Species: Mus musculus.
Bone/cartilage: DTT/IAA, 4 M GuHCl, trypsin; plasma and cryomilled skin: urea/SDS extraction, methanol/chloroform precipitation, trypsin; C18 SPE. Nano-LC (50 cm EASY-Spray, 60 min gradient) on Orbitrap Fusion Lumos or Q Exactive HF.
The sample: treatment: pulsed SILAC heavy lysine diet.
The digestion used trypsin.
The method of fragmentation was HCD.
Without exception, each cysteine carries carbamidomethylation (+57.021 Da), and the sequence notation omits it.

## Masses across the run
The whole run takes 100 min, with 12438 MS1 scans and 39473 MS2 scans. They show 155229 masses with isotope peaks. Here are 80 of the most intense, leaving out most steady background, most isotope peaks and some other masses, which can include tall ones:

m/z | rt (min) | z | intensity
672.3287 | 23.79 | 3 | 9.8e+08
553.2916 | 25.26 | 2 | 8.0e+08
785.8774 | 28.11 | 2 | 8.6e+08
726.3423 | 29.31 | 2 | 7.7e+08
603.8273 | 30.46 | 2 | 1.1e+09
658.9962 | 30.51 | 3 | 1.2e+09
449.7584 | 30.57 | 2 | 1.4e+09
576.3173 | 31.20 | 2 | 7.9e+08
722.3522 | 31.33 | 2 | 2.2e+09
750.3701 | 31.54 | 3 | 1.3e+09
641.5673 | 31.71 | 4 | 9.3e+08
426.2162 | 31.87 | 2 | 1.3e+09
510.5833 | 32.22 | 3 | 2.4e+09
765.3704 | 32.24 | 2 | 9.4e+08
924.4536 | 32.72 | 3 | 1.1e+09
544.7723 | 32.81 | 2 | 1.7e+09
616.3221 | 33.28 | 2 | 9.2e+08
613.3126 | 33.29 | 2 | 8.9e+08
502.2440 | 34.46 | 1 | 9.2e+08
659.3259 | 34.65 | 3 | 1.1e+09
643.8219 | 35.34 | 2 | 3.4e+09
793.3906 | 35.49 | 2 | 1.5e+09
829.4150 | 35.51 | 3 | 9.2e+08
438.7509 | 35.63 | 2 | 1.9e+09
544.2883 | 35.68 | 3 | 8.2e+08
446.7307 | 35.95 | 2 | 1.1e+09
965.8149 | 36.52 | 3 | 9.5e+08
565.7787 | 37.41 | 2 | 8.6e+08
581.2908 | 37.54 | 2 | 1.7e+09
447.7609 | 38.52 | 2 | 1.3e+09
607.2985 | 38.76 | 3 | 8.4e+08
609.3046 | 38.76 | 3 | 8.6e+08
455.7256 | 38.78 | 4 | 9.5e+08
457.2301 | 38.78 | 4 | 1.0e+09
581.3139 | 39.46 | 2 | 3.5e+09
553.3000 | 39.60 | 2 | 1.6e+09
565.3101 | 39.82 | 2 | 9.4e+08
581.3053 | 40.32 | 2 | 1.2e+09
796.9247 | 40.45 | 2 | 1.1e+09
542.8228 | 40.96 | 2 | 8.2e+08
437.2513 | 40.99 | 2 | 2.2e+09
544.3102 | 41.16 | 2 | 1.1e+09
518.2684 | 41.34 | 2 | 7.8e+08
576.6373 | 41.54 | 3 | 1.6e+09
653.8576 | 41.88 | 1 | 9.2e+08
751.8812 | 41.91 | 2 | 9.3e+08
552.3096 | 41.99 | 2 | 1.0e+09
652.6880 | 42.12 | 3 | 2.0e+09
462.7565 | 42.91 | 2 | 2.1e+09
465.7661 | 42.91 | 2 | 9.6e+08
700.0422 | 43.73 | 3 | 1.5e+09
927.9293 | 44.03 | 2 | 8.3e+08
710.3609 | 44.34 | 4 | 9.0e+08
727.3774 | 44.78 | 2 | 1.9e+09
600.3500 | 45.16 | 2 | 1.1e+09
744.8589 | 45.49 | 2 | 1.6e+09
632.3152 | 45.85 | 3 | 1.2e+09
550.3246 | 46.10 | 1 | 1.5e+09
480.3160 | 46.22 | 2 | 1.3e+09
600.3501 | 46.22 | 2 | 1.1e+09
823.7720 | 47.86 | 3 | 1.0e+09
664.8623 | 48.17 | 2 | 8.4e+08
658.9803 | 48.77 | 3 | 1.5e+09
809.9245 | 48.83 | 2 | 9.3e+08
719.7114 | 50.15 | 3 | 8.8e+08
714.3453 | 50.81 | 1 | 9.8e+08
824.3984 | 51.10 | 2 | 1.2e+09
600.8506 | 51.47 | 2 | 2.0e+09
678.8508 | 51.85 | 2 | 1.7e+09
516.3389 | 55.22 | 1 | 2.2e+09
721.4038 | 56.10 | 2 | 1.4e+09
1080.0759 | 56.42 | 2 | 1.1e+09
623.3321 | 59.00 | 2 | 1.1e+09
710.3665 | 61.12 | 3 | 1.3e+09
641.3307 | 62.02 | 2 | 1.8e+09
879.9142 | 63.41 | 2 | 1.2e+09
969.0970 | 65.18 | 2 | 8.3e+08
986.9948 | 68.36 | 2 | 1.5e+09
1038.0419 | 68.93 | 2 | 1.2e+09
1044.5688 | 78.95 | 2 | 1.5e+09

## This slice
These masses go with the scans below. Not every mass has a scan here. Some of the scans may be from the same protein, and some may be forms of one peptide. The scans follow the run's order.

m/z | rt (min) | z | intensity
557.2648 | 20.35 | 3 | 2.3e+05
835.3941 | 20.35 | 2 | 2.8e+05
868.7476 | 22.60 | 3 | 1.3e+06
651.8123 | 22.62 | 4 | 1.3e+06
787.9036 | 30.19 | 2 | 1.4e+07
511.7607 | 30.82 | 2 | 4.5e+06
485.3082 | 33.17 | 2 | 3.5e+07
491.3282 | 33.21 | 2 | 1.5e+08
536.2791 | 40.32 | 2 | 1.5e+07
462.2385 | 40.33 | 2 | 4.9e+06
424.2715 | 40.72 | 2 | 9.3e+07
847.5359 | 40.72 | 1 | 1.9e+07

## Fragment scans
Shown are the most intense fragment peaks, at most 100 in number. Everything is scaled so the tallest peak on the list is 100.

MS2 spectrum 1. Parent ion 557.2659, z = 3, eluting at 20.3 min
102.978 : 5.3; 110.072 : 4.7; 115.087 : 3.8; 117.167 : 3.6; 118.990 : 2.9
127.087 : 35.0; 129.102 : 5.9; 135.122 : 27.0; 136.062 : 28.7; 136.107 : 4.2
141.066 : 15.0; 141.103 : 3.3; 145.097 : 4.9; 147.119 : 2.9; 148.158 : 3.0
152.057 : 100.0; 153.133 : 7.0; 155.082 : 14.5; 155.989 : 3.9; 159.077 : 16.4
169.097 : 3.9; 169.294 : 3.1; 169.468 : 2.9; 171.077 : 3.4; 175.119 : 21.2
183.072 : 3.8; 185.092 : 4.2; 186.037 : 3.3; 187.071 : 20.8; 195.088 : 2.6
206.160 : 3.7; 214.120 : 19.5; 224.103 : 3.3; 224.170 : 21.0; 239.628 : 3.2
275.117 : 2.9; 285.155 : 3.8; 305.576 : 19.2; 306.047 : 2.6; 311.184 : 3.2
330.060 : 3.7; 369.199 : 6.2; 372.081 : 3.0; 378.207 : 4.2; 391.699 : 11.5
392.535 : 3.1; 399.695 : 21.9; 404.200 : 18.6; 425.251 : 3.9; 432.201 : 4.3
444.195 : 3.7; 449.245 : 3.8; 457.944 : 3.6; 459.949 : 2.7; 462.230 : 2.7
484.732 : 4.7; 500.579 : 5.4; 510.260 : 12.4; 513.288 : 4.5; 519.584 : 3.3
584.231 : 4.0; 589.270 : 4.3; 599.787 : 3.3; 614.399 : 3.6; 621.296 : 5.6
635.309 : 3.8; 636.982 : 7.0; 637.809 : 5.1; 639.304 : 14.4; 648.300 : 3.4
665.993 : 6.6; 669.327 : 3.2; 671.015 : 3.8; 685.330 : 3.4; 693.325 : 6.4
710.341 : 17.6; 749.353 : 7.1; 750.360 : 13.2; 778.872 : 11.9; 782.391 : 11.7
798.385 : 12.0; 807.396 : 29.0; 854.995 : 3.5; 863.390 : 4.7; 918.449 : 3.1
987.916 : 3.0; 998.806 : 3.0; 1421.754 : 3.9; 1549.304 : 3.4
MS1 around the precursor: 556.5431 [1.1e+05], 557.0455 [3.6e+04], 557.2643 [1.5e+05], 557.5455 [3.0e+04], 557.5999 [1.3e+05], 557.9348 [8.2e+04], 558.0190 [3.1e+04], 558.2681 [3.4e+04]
Call: ADAGK[Label:13C(6)]DANNPAENGDAK[Label:13C(6)], 99%
From: Non-histone chromosomal protein HMG-17 (Hmgn2, P09602)
Ions assigned:
  807.396 y8
  135.122 y1-H2O
  224.170 y2
  187.071 b2
  404.200 y8++
  710.341 y7
  159.077 a2
  639.304 y6
  510.260 y5
  749.353 b8
  153.133 y1
  621.296 y6-H2O
  863.390 b9
  432.201 b9++
  378.207 y4-H2O
  136.107 y1-NH3
  584.231 internal PAENGD
  635.309 b7
  449.245 b5
  206.160 y2-H2O
  669.327 y13-H2O++

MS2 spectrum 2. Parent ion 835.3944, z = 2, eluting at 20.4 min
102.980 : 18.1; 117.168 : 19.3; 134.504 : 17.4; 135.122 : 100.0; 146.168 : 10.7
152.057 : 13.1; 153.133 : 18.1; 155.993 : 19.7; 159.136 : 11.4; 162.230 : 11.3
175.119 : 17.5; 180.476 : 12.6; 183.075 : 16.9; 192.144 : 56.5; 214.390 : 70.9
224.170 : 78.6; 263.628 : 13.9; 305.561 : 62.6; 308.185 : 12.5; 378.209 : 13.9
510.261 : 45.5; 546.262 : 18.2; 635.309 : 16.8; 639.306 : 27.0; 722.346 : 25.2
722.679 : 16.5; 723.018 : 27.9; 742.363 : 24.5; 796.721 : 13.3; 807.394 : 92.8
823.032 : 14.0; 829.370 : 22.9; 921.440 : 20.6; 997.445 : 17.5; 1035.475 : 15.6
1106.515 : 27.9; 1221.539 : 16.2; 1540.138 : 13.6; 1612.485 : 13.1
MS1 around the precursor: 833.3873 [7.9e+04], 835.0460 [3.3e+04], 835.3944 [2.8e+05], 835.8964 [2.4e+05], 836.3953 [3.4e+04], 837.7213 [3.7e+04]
The same neutral mass as scan 1, at another charge and at about the same time. Recurring here: scan 1's b7, y1, y2, y5, y6 and y8.
Call: ADAGK[Label:13C(6)]DANNPAENGDAK[Label:13C(6)], 99%
From: Non-histone chromosomal protein HMG-17 (Hmgn2, P09602)
Ions assigned:
  135.122 y1-H2O
  807.394 y8
  224.170 y2
  510.261 y5
  1106.515 y11
  639.306 y6
  742.363 y15++
  921.440 y9
  546.262 b6-H2O
  153.133 y1
  635.309 b7
  1221.539 y12
  1035.475 y10
  378.209 y4-H2O

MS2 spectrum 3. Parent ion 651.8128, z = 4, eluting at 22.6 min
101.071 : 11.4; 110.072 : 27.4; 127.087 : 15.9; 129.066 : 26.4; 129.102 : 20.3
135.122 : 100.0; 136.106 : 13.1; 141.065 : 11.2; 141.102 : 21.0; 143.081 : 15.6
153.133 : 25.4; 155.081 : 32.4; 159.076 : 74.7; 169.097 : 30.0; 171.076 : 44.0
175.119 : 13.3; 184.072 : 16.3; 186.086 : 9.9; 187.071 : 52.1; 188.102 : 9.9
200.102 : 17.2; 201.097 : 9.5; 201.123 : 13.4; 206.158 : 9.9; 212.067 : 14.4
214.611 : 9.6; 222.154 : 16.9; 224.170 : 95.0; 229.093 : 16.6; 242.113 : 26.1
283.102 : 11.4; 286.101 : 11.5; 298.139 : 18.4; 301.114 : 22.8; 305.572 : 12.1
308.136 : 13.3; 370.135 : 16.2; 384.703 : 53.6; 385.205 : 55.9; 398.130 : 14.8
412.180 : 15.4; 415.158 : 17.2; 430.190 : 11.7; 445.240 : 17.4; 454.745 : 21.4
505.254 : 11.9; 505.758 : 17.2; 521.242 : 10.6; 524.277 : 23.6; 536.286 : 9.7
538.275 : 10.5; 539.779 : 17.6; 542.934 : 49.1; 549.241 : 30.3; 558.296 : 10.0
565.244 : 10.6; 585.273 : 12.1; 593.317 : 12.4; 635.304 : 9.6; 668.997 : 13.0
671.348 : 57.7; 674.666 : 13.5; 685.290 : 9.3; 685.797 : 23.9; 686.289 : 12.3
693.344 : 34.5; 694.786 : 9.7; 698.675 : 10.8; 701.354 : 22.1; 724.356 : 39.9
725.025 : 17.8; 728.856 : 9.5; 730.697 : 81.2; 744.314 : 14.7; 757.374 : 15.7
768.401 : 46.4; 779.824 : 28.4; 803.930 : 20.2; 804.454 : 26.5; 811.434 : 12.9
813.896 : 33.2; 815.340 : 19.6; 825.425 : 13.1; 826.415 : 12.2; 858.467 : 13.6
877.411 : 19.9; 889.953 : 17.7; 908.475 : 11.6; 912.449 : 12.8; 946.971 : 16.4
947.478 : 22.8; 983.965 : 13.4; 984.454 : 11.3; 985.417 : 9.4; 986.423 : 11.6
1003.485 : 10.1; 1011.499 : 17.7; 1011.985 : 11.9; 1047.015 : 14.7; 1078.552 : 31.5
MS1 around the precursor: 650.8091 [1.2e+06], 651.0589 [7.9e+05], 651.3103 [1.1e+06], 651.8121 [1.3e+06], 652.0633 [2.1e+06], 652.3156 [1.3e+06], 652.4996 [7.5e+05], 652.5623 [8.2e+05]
Call: DANNPAENGDAK[Label:13C(6)]TDQAQK[Label:13C(6)]AEGAGDAK[Label:13C(6)], 99%
From: Non-histone chromosomal protein HMG-17 (Hmgn2, P09602)
Ions assigned:
  135.122 y1-H2O
  224.170 y2
  730.697 y22+++
  159.076 a2
  187.071 b2
  724.356 y8
  153.133 y1
  524.277 y6
  947.478 y19++ isotope
  301.114 b3
  701.354 y14++
  803.930 y16++
  298.139 internal PAE
  1011.499 y20++
  889.953 y18++
  415.158 b4
  946.971 y19++
  412.180 internal NPAE
  398.130 b4-NH3
  1047.015 y21++
  858.467 y9
  674.666 y20+++
  136.106 y1-NH3
  593.317 y12++
  283.102 b3-H2O
  101.071 Imm-Q
  206.158 y2-H2O
  186.086 internal GAG
  536.286 y16+++
  635.304 y7-H2O

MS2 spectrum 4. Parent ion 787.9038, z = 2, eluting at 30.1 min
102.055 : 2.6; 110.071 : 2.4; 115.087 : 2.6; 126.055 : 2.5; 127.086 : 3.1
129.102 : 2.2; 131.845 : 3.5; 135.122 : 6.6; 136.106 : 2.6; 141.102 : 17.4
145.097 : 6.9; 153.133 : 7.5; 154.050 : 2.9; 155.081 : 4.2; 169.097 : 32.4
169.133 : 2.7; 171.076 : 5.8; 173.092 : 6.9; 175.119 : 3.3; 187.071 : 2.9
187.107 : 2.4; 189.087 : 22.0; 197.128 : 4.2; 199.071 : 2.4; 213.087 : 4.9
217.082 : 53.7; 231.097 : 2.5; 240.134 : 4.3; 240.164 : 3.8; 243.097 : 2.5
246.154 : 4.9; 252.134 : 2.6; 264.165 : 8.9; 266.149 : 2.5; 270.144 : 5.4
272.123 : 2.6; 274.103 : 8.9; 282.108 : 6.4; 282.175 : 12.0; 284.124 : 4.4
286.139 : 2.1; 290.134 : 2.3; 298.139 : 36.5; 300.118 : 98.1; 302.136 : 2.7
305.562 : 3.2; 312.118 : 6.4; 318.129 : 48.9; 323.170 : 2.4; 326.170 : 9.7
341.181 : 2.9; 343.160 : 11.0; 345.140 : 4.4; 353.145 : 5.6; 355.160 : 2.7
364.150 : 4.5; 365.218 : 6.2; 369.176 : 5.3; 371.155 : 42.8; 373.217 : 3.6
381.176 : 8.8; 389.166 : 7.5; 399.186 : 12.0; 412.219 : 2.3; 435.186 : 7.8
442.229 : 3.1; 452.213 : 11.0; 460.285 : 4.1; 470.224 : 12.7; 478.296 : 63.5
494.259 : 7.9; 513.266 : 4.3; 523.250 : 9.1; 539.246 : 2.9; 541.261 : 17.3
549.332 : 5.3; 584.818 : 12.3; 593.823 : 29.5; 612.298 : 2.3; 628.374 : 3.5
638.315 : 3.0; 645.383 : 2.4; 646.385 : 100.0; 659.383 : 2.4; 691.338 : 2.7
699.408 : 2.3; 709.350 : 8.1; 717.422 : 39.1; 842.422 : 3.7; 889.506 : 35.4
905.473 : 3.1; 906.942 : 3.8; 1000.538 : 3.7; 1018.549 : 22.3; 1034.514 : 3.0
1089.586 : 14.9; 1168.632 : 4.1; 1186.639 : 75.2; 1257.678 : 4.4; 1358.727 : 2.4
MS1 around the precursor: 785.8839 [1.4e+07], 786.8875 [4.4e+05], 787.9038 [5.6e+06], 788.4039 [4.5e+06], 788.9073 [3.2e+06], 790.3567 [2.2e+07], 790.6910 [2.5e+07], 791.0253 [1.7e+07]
Call: SETAPAETAAPAPVEK[Label:13C(6)], 99%
From: Histone H1.5 (H1-5, P43276)
Ions assigned:
  646.385 y6
  300.118 b3-H2O
  1186.639 y12
  478.296 y4
  217.082 b2
  318.129 b3
  371.155 b4-H2O
  717.422 y7
  298.139 internal PAE
  889.506 y9
  169.097 internal AP
  593.823 y12++
  1018.549 y10
  189.087 a2
  141.102 internal AP-CO
  541.261 internal PAETAA
  1089.586 y11
  470.224 internal PAETA
  584.818 y12-H2O++
  399.186 internal ETAP
  282.175 y2
  326.170 internal PVE
  264.165 y2-H2O
  494.259 internal PAPVE
  153.133 y1
  389.166 b4
  145.097 internal TA-CO
  173.092 internal TA
  135.122 y1-H2O
  365.218 internal PAPV
  270.144 internal TAP
  369.176 internal APAE
  549.332 y5
  213.087 internal ET-H2O
  284.124 internal ETA-H2O
  1257.678 y13
  240.134 internal APA
  197.128 internal PV
  155.081 internal TA-H2O
  460.285 y4-H2O
  1168.632 y12-H2O
  1000.538 y10-H2O
  628.374 y6-H2O
  341.181 internal TAPA
  539.246 b6-H2O
  169.133 internal PV-CO
  302.136 internal ETA
  252.134 internal TAP-H2O
  136.106 y1-NH3
  102.055 Imm-E
  231.097 internal ET
  266.149 internal PAP
  199.071 b2-H2O
  1358.727 y14
  290.134 a3
  699.408 y7-H2O

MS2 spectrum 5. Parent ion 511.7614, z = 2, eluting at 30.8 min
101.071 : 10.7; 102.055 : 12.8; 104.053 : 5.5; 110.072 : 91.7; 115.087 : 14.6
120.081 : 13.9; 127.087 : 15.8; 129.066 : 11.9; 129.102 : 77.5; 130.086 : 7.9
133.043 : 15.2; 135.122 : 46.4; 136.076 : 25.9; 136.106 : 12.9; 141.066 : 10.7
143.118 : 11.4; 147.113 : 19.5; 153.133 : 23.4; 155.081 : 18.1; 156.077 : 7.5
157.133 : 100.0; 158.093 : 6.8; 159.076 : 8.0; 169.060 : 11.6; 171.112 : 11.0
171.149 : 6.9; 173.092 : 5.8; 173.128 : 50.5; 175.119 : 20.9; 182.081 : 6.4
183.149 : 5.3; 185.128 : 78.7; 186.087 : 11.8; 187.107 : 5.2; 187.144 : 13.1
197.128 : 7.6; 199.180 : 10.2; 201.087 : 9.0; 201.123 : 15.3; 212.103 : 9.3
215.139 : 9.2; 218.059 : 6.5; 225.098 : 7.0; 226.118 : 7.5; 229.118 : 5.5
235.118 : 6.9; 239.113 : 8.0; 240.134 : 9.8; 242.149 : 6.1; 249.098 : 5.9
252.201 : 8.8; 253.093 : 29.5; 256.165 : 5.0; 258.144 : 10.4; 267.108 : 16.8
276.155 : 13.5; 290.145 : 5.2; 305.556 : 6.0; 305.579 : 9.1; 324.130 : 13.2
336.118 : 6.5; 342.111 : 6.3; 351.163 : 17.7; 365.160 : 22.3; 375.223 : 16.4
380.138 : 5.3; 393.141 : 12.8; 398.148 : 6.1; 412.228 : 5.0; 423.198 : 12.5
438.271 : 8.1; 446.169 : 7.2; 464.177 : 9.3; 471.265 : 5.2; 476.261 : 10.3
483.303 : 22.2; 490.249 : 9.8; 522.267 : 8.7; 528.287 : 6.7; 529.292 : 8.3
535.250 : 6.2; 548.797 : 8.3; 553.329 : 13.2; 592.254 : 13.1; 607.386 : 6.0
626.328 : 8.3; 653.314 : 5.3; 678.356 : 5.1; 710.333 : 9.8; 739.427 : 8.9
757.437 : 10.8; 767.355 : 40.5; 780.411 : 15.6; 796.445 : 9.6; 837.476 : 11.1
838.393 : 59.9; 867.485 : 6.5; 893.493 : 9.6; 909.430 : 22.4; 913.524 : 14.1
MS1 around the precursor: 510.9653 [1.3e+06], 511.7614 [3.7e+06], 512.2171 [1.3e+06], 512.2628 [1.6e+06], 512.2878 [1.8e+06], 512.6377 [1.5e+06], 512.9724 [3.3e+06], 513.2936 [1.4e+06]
Call: LAAGGYDVEK, 99%
From: Histone H1.5 (H1-5, P43276)
Ions assigned:
  157.133 a2
  185.128 b2
  129.102 y1-H2O
  838.393 y8
  767.355 y7
  136.076 Imm-Y
  909.430 y9
  147.113 y1
  375.223 y3
  276.155 y2
  393.141 internal GGYD
  102.055 Imm-E
  186.087 internal AGG
  258.144 y2-H2O
  490.249 y4
  710.333 y6
  130.086 y1-NH3
  336.118 internal GYD
  653.314 y5
  256.165 b3

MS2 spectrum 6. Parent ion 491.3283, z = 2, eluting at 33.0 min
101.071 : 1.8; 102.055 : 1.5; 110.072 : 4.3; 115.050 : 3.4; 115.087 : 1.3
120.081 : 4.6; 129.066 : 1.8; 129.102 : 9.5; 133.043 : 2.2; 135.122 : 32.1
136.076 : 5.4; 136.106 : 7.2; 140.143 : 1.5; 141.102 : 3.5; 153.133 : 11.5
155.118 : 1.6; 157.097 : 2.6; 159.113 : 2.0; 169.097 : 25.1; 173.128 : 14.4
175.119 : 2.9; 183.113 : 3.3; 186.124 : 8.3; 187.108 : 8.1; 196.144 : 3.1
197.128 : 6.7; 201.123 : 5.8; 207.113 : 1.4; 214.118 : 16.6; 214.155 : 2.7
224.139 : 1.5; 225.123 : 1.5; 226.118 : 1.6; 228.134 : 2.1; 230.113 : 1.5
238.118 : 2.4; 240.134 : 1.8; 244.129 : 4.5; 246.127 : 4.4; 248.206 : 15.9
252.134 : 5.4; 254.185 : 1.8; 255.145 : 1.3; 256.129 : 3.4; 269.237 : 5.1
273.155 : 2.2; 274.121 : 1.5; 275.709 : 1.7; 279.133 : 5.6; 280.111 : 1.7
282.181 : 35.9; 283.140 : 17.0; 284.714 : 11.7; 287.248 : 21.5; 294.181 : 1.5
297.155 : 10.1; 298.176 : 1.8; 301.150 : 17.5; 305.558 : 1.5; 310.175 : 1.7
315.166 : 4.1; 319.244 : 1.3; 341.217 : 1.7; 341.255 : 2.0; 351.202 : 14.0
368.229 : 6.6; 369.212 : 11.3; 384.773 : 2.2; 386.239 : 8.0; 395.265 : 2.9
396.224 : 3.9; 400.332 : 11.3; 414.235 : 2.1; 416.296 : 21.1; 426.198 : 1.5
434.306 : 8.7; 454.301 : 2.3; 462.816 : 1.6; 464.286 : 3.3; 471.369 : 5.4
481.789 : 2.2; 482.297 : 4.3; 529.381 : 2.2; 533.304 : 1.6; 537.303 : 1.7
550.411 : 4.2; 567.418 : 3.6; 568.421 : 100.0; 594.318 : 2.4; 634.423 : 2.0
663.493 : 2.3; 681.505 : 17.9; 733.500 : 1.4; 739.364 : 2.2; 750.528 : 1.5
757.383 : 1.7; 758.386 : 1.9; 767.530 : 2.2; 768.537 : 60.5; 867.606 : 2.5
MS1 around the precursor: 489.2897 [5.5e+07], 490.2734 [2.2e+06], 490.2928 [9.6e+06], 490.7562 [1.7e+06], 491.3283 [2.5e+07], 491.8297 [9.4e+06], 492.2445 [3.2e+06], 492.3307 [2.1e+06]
Call: GGVSLPALK[Label:13C(6)]K[Label:13C(6)], 99%
From: Histone H1.5 (H1-5, P43276)
Ions assigned:
  568.421 y5
  768.537 y7
  282.181 internal LPA
  135.122 y1-H2O
  169.097 internal PA
  287.248 y2
  416.296 internal PALK[Label:13C(6)]
  681.505 y6
  301.150 b4
  283.140 b4-H2O
  214.118 b3
  248.206 internal LK[Label:13C(6)]
  173.128 internal SL-CO
  284.714 y5++
  153.133 y1
  400.332 y3
  369.212 internal SLPA
  129.102 internal GV-CO
  434.306 y8++
  186.124 a3
  187.108 internal VS
  386.239 a5
  136.106 y1-NH3
  201.123 internal SL
  471.369 y4
  269.237 y2-H2O
  244.129 internal GVS
  396.224 b5-H2O
  141.102 internal PA-CO
  115.050 b2
  183.113 internal SL-H2O
  395.265 internal LPAL
  157.097 internal GV
  867.606 y8
  454.301 y9-NH3++
  273.155 a4
  384.773 y7++
  414.235 b5
  341.255 y6++
  159.113 internal VS-CO
  298.176 internal SLP
  226.118 internal GVS-H2O
  462.816 y9++
  750.528 y7-H2O
  319.244 internal ALK[Label:13C(6)]

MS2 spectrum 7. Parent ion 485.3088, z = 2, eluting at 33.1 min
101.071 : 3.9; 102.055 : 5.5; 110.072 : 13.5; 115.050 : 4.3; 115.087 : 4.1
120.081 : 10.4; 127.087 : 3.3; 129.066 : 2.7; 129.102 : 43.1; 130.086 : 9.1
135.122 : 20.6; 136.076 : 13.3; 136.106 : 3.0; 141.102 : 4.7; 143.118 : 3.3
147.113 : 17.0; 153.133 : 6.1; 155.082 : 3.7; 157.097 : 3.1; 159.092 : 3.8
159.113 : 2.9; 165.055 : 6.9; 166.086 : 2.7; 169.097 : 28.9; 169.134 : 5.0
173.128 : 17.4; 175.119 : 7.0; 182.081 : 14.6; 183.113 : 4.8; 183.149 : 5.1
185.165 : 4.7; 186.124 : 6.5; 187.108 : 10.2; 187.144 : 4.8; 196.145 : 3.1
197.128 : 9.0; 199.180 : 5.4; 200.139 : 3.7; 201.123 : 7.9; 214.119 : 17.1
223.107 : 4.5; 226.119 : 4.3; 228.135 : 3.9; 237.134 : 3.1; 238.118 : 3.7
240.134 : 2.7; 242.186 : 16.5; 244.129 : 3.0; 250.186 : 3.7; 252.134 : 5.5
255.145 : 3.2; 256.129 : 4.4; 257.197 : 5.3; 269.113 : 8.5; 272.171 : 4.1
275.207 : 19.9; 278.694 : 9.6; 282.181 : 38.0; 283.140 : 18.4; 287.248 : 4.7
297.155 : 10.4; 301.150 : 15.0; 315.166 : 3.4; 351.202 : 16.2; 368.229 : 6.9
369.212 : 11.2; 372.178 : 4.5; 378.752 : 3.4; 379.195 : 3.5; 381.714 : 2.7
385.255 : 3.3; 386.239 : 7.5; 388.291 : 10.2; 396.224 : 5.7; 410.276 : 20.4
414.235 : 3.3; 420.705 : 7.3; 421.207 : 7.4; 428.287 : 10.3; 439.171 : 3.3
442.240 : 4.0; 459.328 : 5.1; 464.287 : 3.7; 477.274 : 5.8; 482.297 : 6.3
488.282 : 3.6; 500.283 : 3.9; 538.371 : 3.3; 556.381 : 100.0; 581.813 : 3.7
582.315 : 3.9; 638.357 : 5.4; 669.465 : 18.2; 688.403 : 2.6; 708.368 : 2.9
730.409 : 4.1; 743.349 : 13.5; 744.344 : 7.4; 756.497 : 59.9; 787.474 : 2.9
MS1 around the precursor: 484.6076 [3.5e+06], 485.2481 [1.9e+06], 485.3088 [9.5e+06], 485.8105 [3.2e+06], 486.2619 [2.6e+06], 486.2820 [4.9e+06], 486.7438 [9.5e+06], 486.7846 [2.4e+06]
Relative to scan 6, this peptide measures about 12.04 Da lighter. Shared peaks include that scan's b2, b3, b4 and b5. Moved by the same mass, divided by the ion's charge: that scan's y2 to 275.207, y3 to 388.291, y4 to 459.328, y5 to 556.381, y5++ to 278.694.
Call: GGVSLPALKK, 99%
From: Histone H1.5 (H1-5, P43276)
Ions assigned:
  556.381 y5
  756.497 y7
  129.102 y1-H2O
  282.181 internal LPA
  410.276 internal PALK
  275.207 y2
  283.140 b4-H2O
  669.465 y6
  214.119 b3
  147.113 y1
  301.150 b4
  369.212 internal SLPA
  428.287 y8++
  388.291 y3
  278.694 y5++
  130.086 y1-NH3
  386.239 a5
  186.124 a3
  396.224 b5-H2O
  257.197 y2-H2O
  459.328 y4
  226.119 internal GVS-H2O
  115.050 b2
  378.752 y7++
  414.235 b5
  244.129 internal GVS

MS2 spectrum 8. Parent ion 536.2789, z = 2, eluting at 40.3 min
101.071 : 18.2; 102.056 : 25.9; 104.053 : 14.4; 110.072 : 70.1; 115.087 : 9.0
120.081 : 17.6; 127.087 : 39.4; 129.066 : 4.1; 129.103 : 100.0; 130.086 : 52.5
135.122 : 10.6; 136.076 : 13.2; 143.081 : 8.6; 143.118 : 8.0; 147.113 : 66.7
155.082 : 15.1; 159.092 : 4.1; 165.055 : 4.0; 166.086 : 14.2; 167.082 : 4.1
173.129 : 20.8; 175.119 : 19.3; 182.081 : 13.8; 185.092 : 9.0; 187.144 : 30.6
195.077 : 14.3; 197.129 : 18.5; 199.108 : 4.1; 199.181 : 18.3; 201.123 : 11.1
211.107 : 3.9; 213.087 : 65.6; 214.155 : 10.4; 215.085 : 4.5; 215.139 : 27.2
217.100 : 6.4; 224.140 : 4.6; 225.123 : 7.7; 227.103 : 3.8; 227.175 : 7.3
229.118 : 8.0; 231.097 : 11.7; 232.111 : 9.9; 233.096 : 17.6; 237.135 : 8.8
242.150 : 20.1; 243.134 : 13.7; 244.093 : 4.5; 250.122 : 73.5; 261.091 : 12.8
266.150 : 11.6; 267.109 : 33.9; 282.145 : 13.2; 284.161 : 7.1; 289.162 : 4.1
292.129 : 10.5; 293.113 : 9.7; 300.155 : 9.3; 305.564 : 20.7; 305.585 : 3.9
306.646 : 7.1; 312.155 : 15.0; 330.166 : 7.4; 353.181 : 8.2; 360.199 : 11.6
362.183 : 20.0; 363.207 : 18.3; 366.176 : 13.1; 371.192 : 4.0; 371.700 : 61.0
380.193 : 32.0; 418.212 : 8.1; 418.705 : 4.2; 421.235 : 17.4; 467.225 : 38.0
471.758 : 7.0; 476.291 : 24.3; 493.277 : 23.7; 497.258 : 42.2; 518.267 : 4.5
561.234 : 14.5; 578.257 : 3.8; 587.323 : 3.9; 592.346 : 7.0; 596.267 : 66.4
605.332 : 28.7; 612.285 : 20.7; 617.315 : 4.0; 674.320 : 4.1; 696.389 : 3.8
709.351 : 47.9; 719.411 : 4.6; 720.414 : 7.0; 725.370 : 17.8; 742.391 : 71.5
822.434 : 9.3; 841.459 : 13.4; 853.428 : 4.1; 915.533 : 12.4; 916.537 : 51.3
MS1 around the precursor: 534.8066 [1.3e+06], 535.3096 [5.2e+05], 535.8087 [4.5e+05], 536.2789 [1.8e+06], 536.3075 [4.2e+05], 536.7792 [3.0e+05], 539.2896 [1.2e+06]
Call: ETVFKEYR, 95%
From: Nexilin (Nexn, Q7TPW1)
Ions assigned:
  742.391 y5
  213.087 b2-H2O
  371.700 y5++
  467.225 y3
  605.332 b5
  102.056 a1
  476.291 internal TVFK
  175.119 y1
  725.370 y5-NH3
  120.081 Imm-F
  421.235 y6++
  312.155 b3-H2O
  841.459 y6
  136.076 Imm-Y
  231.097 b2
  330.166 b3
  471.758 y7++
  289.162 y4-H2O++
  587.323 b5-H2O

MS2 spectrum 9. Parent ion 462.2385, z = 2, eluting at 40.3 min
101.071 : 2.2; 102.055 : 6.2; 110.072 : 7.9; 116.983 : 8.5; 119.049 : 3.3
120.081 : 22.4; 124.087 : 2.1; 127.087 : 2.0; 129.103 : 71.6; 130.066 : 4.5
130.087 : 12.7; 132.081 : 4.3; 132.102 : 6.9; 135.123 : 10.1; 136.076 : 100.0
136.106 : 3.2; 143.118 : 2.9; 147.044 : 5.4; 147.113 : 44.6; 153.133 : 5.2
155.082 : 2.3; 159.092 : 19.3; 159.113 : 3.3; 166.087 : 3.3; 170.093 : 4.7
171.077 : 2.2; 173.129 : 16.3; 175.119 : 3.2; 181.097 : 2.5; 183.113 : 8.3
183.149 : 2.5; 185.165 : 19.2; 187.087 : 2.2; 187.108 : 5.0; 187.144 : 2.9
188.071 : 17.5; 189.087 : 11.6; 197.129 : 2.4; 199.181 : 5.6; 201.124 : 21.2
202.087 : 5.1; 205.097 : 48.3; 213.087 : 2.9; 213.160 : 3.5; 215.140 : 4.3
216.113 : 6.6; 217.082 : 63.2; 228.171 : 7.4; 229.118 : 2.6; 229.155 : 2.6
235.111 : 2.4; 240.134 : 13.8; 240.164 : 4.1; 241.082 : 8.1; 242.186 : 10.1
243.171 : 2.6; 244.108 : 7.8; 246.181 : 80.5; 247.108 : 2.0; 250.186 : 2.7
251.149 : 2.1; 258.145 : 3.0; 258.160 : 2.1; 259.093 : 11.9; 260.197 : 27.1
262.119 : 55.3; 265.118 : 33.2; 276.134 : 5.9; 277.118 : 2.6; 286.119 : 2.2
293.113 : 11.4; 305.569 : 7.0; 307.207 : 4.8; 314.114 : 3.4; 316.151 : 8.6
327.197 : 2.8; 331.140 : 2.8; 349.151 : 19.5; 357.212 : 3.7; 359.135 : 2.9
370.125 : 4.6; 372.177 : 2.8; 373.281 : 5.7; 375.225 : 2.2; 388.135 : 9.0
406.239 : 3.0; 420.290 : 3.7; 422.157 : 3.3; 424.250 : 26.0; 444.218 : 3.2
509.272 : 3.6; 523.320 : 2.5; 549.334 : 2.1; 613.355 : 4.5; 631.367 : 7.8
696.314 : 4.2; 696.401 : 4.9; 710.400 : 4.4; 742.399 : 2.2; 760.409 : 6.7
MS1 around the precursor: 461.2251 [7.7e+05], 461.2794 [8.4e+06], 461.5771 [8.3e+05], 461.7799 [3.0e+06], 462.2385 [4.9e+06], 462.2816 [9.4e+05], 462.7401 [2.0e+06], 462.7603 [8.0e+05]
Call: EYEELIK, 70% or YEEELIK, 25%
From: Nexilin (Nexn, Q7TPW1), if the peptide is right
Ions assigned, assuming the first:
  136.076 Imm-Y
  129.103 y1-H2O
  147.113 y1
  265.118 a2
  260.197 y2
  130.087 y1-NH3
  293.113 b2
  242.186 y2-H2O
  631.367 y5
  102.055 a1
  373.281 y3
  613.355 y5-H2O
  422.157 b3
  372.177 internal EEL
  243.171 y2-NH3

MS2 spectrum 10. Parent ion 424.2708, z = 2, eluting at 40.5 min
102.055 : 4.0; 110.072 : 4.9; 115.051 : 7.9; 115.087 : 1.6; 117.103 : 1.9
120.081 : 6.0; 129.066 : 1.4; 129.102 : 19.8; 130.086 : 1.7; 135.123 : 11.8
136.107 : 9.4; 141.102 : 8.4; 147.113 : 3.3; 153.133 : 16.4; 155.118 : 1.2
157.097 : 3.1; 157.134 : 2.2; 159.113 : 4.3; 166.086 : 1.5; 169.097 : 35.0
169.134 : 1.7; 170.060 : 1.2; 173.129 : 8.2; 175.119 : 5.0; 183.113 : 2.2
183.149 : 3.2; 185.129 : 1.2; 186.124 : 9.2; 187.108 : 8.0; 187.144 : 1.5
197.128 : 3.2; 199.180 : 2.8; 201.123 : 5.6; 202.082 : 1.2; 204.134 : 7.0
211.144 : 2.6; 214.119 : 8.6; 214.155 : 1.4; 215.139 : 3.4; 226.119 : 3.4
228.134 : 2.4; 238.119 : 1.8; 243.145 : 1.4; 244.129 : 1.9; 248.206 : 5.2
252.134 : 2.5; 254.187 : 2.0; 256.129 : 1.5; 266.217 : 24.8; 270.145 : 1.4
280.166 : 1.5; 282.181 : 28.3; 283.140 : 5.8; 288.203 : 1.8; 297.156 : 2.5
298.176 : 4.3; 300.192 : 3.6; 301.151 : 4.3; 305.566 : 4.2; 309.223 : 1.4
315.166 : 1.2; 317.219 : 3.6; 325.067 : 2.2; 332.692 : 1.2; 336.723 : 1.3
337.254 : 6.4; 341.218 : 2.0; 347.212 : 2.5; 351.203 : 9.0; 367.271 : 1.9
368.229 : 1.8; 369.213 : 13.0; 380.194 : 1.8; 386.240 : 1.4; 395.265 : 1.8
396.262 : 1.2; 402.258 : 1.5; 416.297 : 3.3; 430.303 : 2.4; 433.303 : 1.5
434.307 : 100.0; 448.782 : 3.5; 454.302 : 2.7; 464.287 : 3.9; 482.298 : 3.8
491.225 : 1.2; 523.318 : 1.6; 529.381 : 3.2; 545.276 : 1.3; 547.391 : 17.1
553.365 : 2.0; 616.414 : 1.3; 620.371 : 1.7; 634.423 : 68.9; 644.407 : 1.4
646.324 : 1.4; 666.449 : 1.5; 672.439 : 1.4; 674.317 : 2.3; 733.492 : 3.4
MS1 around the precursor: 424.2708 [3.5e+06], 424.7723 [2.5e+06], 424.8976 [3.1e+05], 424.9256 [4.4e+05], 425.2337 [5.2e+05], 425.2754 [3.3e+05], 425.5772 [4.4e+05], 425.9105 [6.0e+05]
Compared with scan 6, this peptide measures about 134.12 Da lighter. The peaks in common include scan 6's b2, b3, b4 and y1. Moved by the same mass: scan 6's y3 to 266.217 (y2 here), y4 to 337.254 (y3 here), y5 to 434.307 (y4 here), y6 to 547.391 (y5 here), y7 to 634.423 (y6 here).
Call: GGVSLPALK[Label:13C(6)], 99%
From: Histone H1.5 (H1-5, P43276)
Ions assigned:
  434.307 y4
  634.423 y6
  169.097 internal PA
  282.181 internal LPA
  266.217 y2
  129.102 internal GV-CO
  547.391 y5
  153.133 y1
  369.213 internal SLPA
  135.123 y1-H2O
  136.107 y1-NH3
  186.124 a3
  214.119 b3
  141.102 internal PA-CO
  173.129 internal SL-CO
  187.108 internal VS
  115.051 b2
  337.254 y3
  283.140 b4-H2O
  201.123 internal SL
  248.206 y2-H2O
  159.113 internal VS-CO
  298.176 internal SLP
  301.151 b4
  300.192 internal VSL
  733.492 y7
  226.119 internal GVS-H2O
  416.297 y4-H2O
  183.149 internal LP-CO
  157.097 internal GV
  211.144 internal LP
  157.134 internal AL-CO
  183.113 internal SL-H2O
  244.129 internal GVS
  395.265 internal LPAL
  280.166 internal SLP-H2O
  616.414 y6-H2O
  185.129 internal AL

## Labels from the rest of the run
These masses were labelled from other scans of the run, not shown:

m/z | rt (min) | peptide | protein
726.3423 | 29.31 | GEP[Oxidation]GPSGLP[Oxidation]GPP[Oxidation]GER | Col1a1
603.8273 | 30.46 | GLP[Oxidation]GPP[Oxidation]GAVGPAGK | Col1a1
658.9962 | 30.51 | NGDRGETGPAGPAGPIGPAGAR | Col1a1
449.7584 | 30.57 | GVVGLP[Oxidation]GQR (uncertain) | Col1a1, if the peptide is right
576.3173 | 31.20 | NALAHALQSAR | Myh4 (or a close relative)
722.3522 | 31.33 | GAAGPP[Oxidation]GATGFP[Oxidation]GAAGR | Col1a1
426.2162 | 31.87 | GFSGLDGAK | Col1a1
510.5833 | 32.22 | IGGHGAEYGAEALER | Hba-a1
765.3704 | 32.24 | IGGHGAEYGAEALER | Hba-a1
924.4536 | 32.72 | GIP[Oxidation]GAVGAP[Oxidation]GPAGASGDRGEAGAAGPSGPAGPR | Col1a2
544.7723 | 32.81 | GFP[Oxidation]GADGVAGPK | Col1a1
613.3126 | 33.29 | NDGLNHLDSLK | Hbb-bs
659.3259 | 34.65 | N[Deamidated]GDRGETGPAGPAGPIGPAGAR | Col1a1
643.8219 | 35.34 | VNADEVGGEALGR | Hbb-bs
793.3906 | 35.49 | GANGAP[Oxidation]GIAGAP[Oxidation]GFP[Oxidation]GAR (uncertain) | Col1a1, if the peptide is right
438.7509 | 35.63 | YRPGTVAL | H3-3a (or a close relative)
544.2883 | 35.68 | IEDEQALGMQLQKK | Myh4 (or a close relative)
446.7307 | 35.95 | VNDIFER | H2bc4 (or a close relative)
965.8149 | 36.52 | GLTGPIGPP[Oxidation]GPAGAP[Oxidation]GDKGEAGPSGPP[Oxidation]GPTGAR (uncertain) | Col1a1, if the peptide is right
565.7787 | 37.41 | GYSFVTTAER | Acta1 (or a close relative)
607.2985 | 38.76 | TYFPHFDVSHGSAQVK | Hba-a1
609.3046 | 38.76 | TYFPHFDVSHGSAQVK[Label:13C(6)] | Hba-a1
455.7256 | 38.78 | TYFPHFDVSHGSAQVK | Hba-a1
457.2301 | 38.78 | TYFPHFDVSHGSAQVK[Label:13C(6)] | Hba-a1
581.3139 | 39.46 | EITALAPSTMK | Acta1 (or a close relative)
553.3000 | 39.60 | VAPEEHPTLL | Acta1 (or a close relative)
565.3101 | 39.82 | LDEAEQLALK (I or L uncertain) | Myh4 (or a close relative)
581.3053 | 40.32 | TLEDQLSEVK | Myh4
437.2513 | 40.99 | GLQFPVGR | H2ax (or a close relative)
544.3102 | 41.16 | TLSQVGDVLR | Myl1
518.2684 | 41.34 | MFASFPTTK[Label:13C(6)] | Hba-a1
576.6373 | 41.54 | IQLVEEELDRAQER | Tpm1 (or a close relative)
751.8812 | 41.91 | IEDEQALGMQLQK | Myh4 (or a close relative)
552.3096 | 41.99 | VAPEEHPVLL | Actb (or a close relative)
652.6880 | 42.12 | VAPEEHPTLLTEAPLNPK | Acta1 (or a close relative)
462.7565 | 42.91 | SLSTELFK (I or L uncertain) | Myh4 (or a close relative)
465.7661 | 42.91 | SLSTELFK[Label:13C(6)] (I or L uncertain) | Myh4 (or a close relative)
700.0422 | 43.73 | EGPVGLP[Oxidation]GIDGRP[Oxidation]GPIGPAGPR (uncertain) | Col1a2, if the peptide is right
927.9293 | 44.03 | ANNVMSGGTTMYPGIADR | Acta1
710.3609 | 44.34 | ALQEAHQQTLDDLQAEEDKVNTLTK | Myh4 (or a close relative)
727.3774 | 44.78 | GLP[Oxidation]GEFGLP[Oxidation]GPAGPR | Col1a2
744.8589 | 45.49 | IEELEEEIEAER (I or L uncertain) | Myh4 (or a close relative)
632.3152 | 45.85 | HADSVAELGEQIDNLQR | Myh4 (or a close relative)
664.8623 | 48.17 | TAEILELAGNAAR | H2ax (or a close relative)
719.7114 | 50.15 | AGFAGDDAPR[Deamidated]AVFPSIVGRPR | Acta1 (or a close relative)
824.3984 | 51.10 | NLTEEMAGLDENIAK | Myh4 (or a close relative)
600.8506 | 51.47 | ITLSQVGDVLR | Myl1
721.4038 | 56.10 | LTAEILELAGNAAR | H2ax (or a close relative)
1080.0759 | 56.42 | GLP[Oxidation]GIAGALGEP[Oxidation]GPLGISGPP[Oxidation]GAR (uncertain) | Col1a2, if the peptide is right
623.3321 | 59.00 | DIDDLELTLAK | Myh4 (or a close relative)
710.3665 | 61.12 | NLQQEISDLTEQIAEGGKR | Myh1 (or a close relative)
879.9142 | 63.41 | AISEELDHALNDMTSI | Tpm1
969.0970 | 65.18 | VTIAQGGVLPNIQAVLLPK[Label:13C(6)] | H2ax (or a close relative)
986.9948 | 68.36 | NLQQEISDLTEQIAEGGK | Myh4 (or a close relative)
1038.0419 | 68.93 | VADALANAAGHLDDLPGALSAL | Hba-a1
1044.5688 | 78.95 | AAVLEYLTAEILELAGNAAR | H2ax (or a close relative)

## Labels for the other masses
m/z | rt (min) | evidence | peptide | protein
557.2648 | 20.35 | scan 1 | ADAGK[Label:13C(6)]DANNPAENGDAK[Label:13C(6)] | Hmgn2
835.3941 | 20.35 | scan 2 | ADAGK[Label:13C(6)]DANNPAENGDAK[Label:13C(6)] | Hmgn2
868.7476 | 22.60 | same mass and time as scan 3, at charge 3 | DANNPAENGDAK[Label:13C(6)]TDQAQK[Label:13C(6)]AEGAGDAK[Label:13C(6)] | Hmgn2
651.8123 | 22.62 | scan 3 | DANNPAENGDAK[Label:13C(6)]TDQAQK[Label:13C(6)]AEGAGDAK[Label:13C(6)] | Hmgn2
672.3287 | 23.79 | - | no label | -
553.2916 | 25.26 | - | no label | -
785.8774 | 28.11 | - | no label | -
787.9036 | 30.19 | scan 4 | SETAPAETAAPAPVEK[Label:13C(6)] | H1-5
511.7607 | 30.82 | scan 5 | LAAGGYDVEK | H1-5
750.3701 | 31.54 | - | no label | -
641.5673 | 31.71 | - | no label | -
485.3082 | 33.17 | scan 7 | GGVSLPALKK | H1-5
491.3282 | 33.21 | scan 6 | GGVSLPALK[Label:13C(6)]K[Label:13C(6)] | H1-5
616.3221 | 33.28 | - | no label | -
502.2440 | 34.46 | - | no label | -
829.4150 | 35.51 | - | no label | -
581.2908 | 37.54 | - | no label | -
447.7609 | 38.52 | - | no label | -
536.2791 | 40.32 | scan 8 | ETVFKEYR | Nexn
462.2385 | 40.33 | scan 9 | EYEELIK (uncertain) | Nexn, if the peptide is right
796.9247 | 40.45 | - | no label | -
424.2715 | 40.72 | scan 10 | GGVSLPALK[Label:13C(6)] | H1-5
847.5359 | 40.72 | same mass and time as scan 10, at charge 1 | GGVSLPALK[Label:13C(6)] | H1-5
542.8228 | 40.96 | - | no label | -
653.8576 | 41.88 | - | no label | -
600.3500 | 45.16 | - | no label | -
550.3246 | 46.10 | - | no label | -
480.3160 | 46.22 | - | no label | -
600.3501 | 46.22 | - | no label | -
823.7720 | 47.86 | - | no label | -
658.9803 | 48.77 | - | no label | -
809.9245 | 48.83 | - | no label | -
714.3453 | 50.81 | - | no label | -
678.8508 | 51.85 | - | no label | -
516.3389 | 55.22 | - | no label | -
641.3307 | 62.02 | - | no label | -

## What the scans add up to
- Scans 1, 2 and 3: 2 peptides of Non-histone chromosomal protein HMG-17 (Hmgn2, P09602). These scans cover residues 60-90 of its 90 residues.
- Scans 4, 5, 6, 7 and 10: 4 peptides of Histone H1.5 (H1-5, P43276). These scans cover residues 2-17, 55-64 and 66-75 of its 223 residues.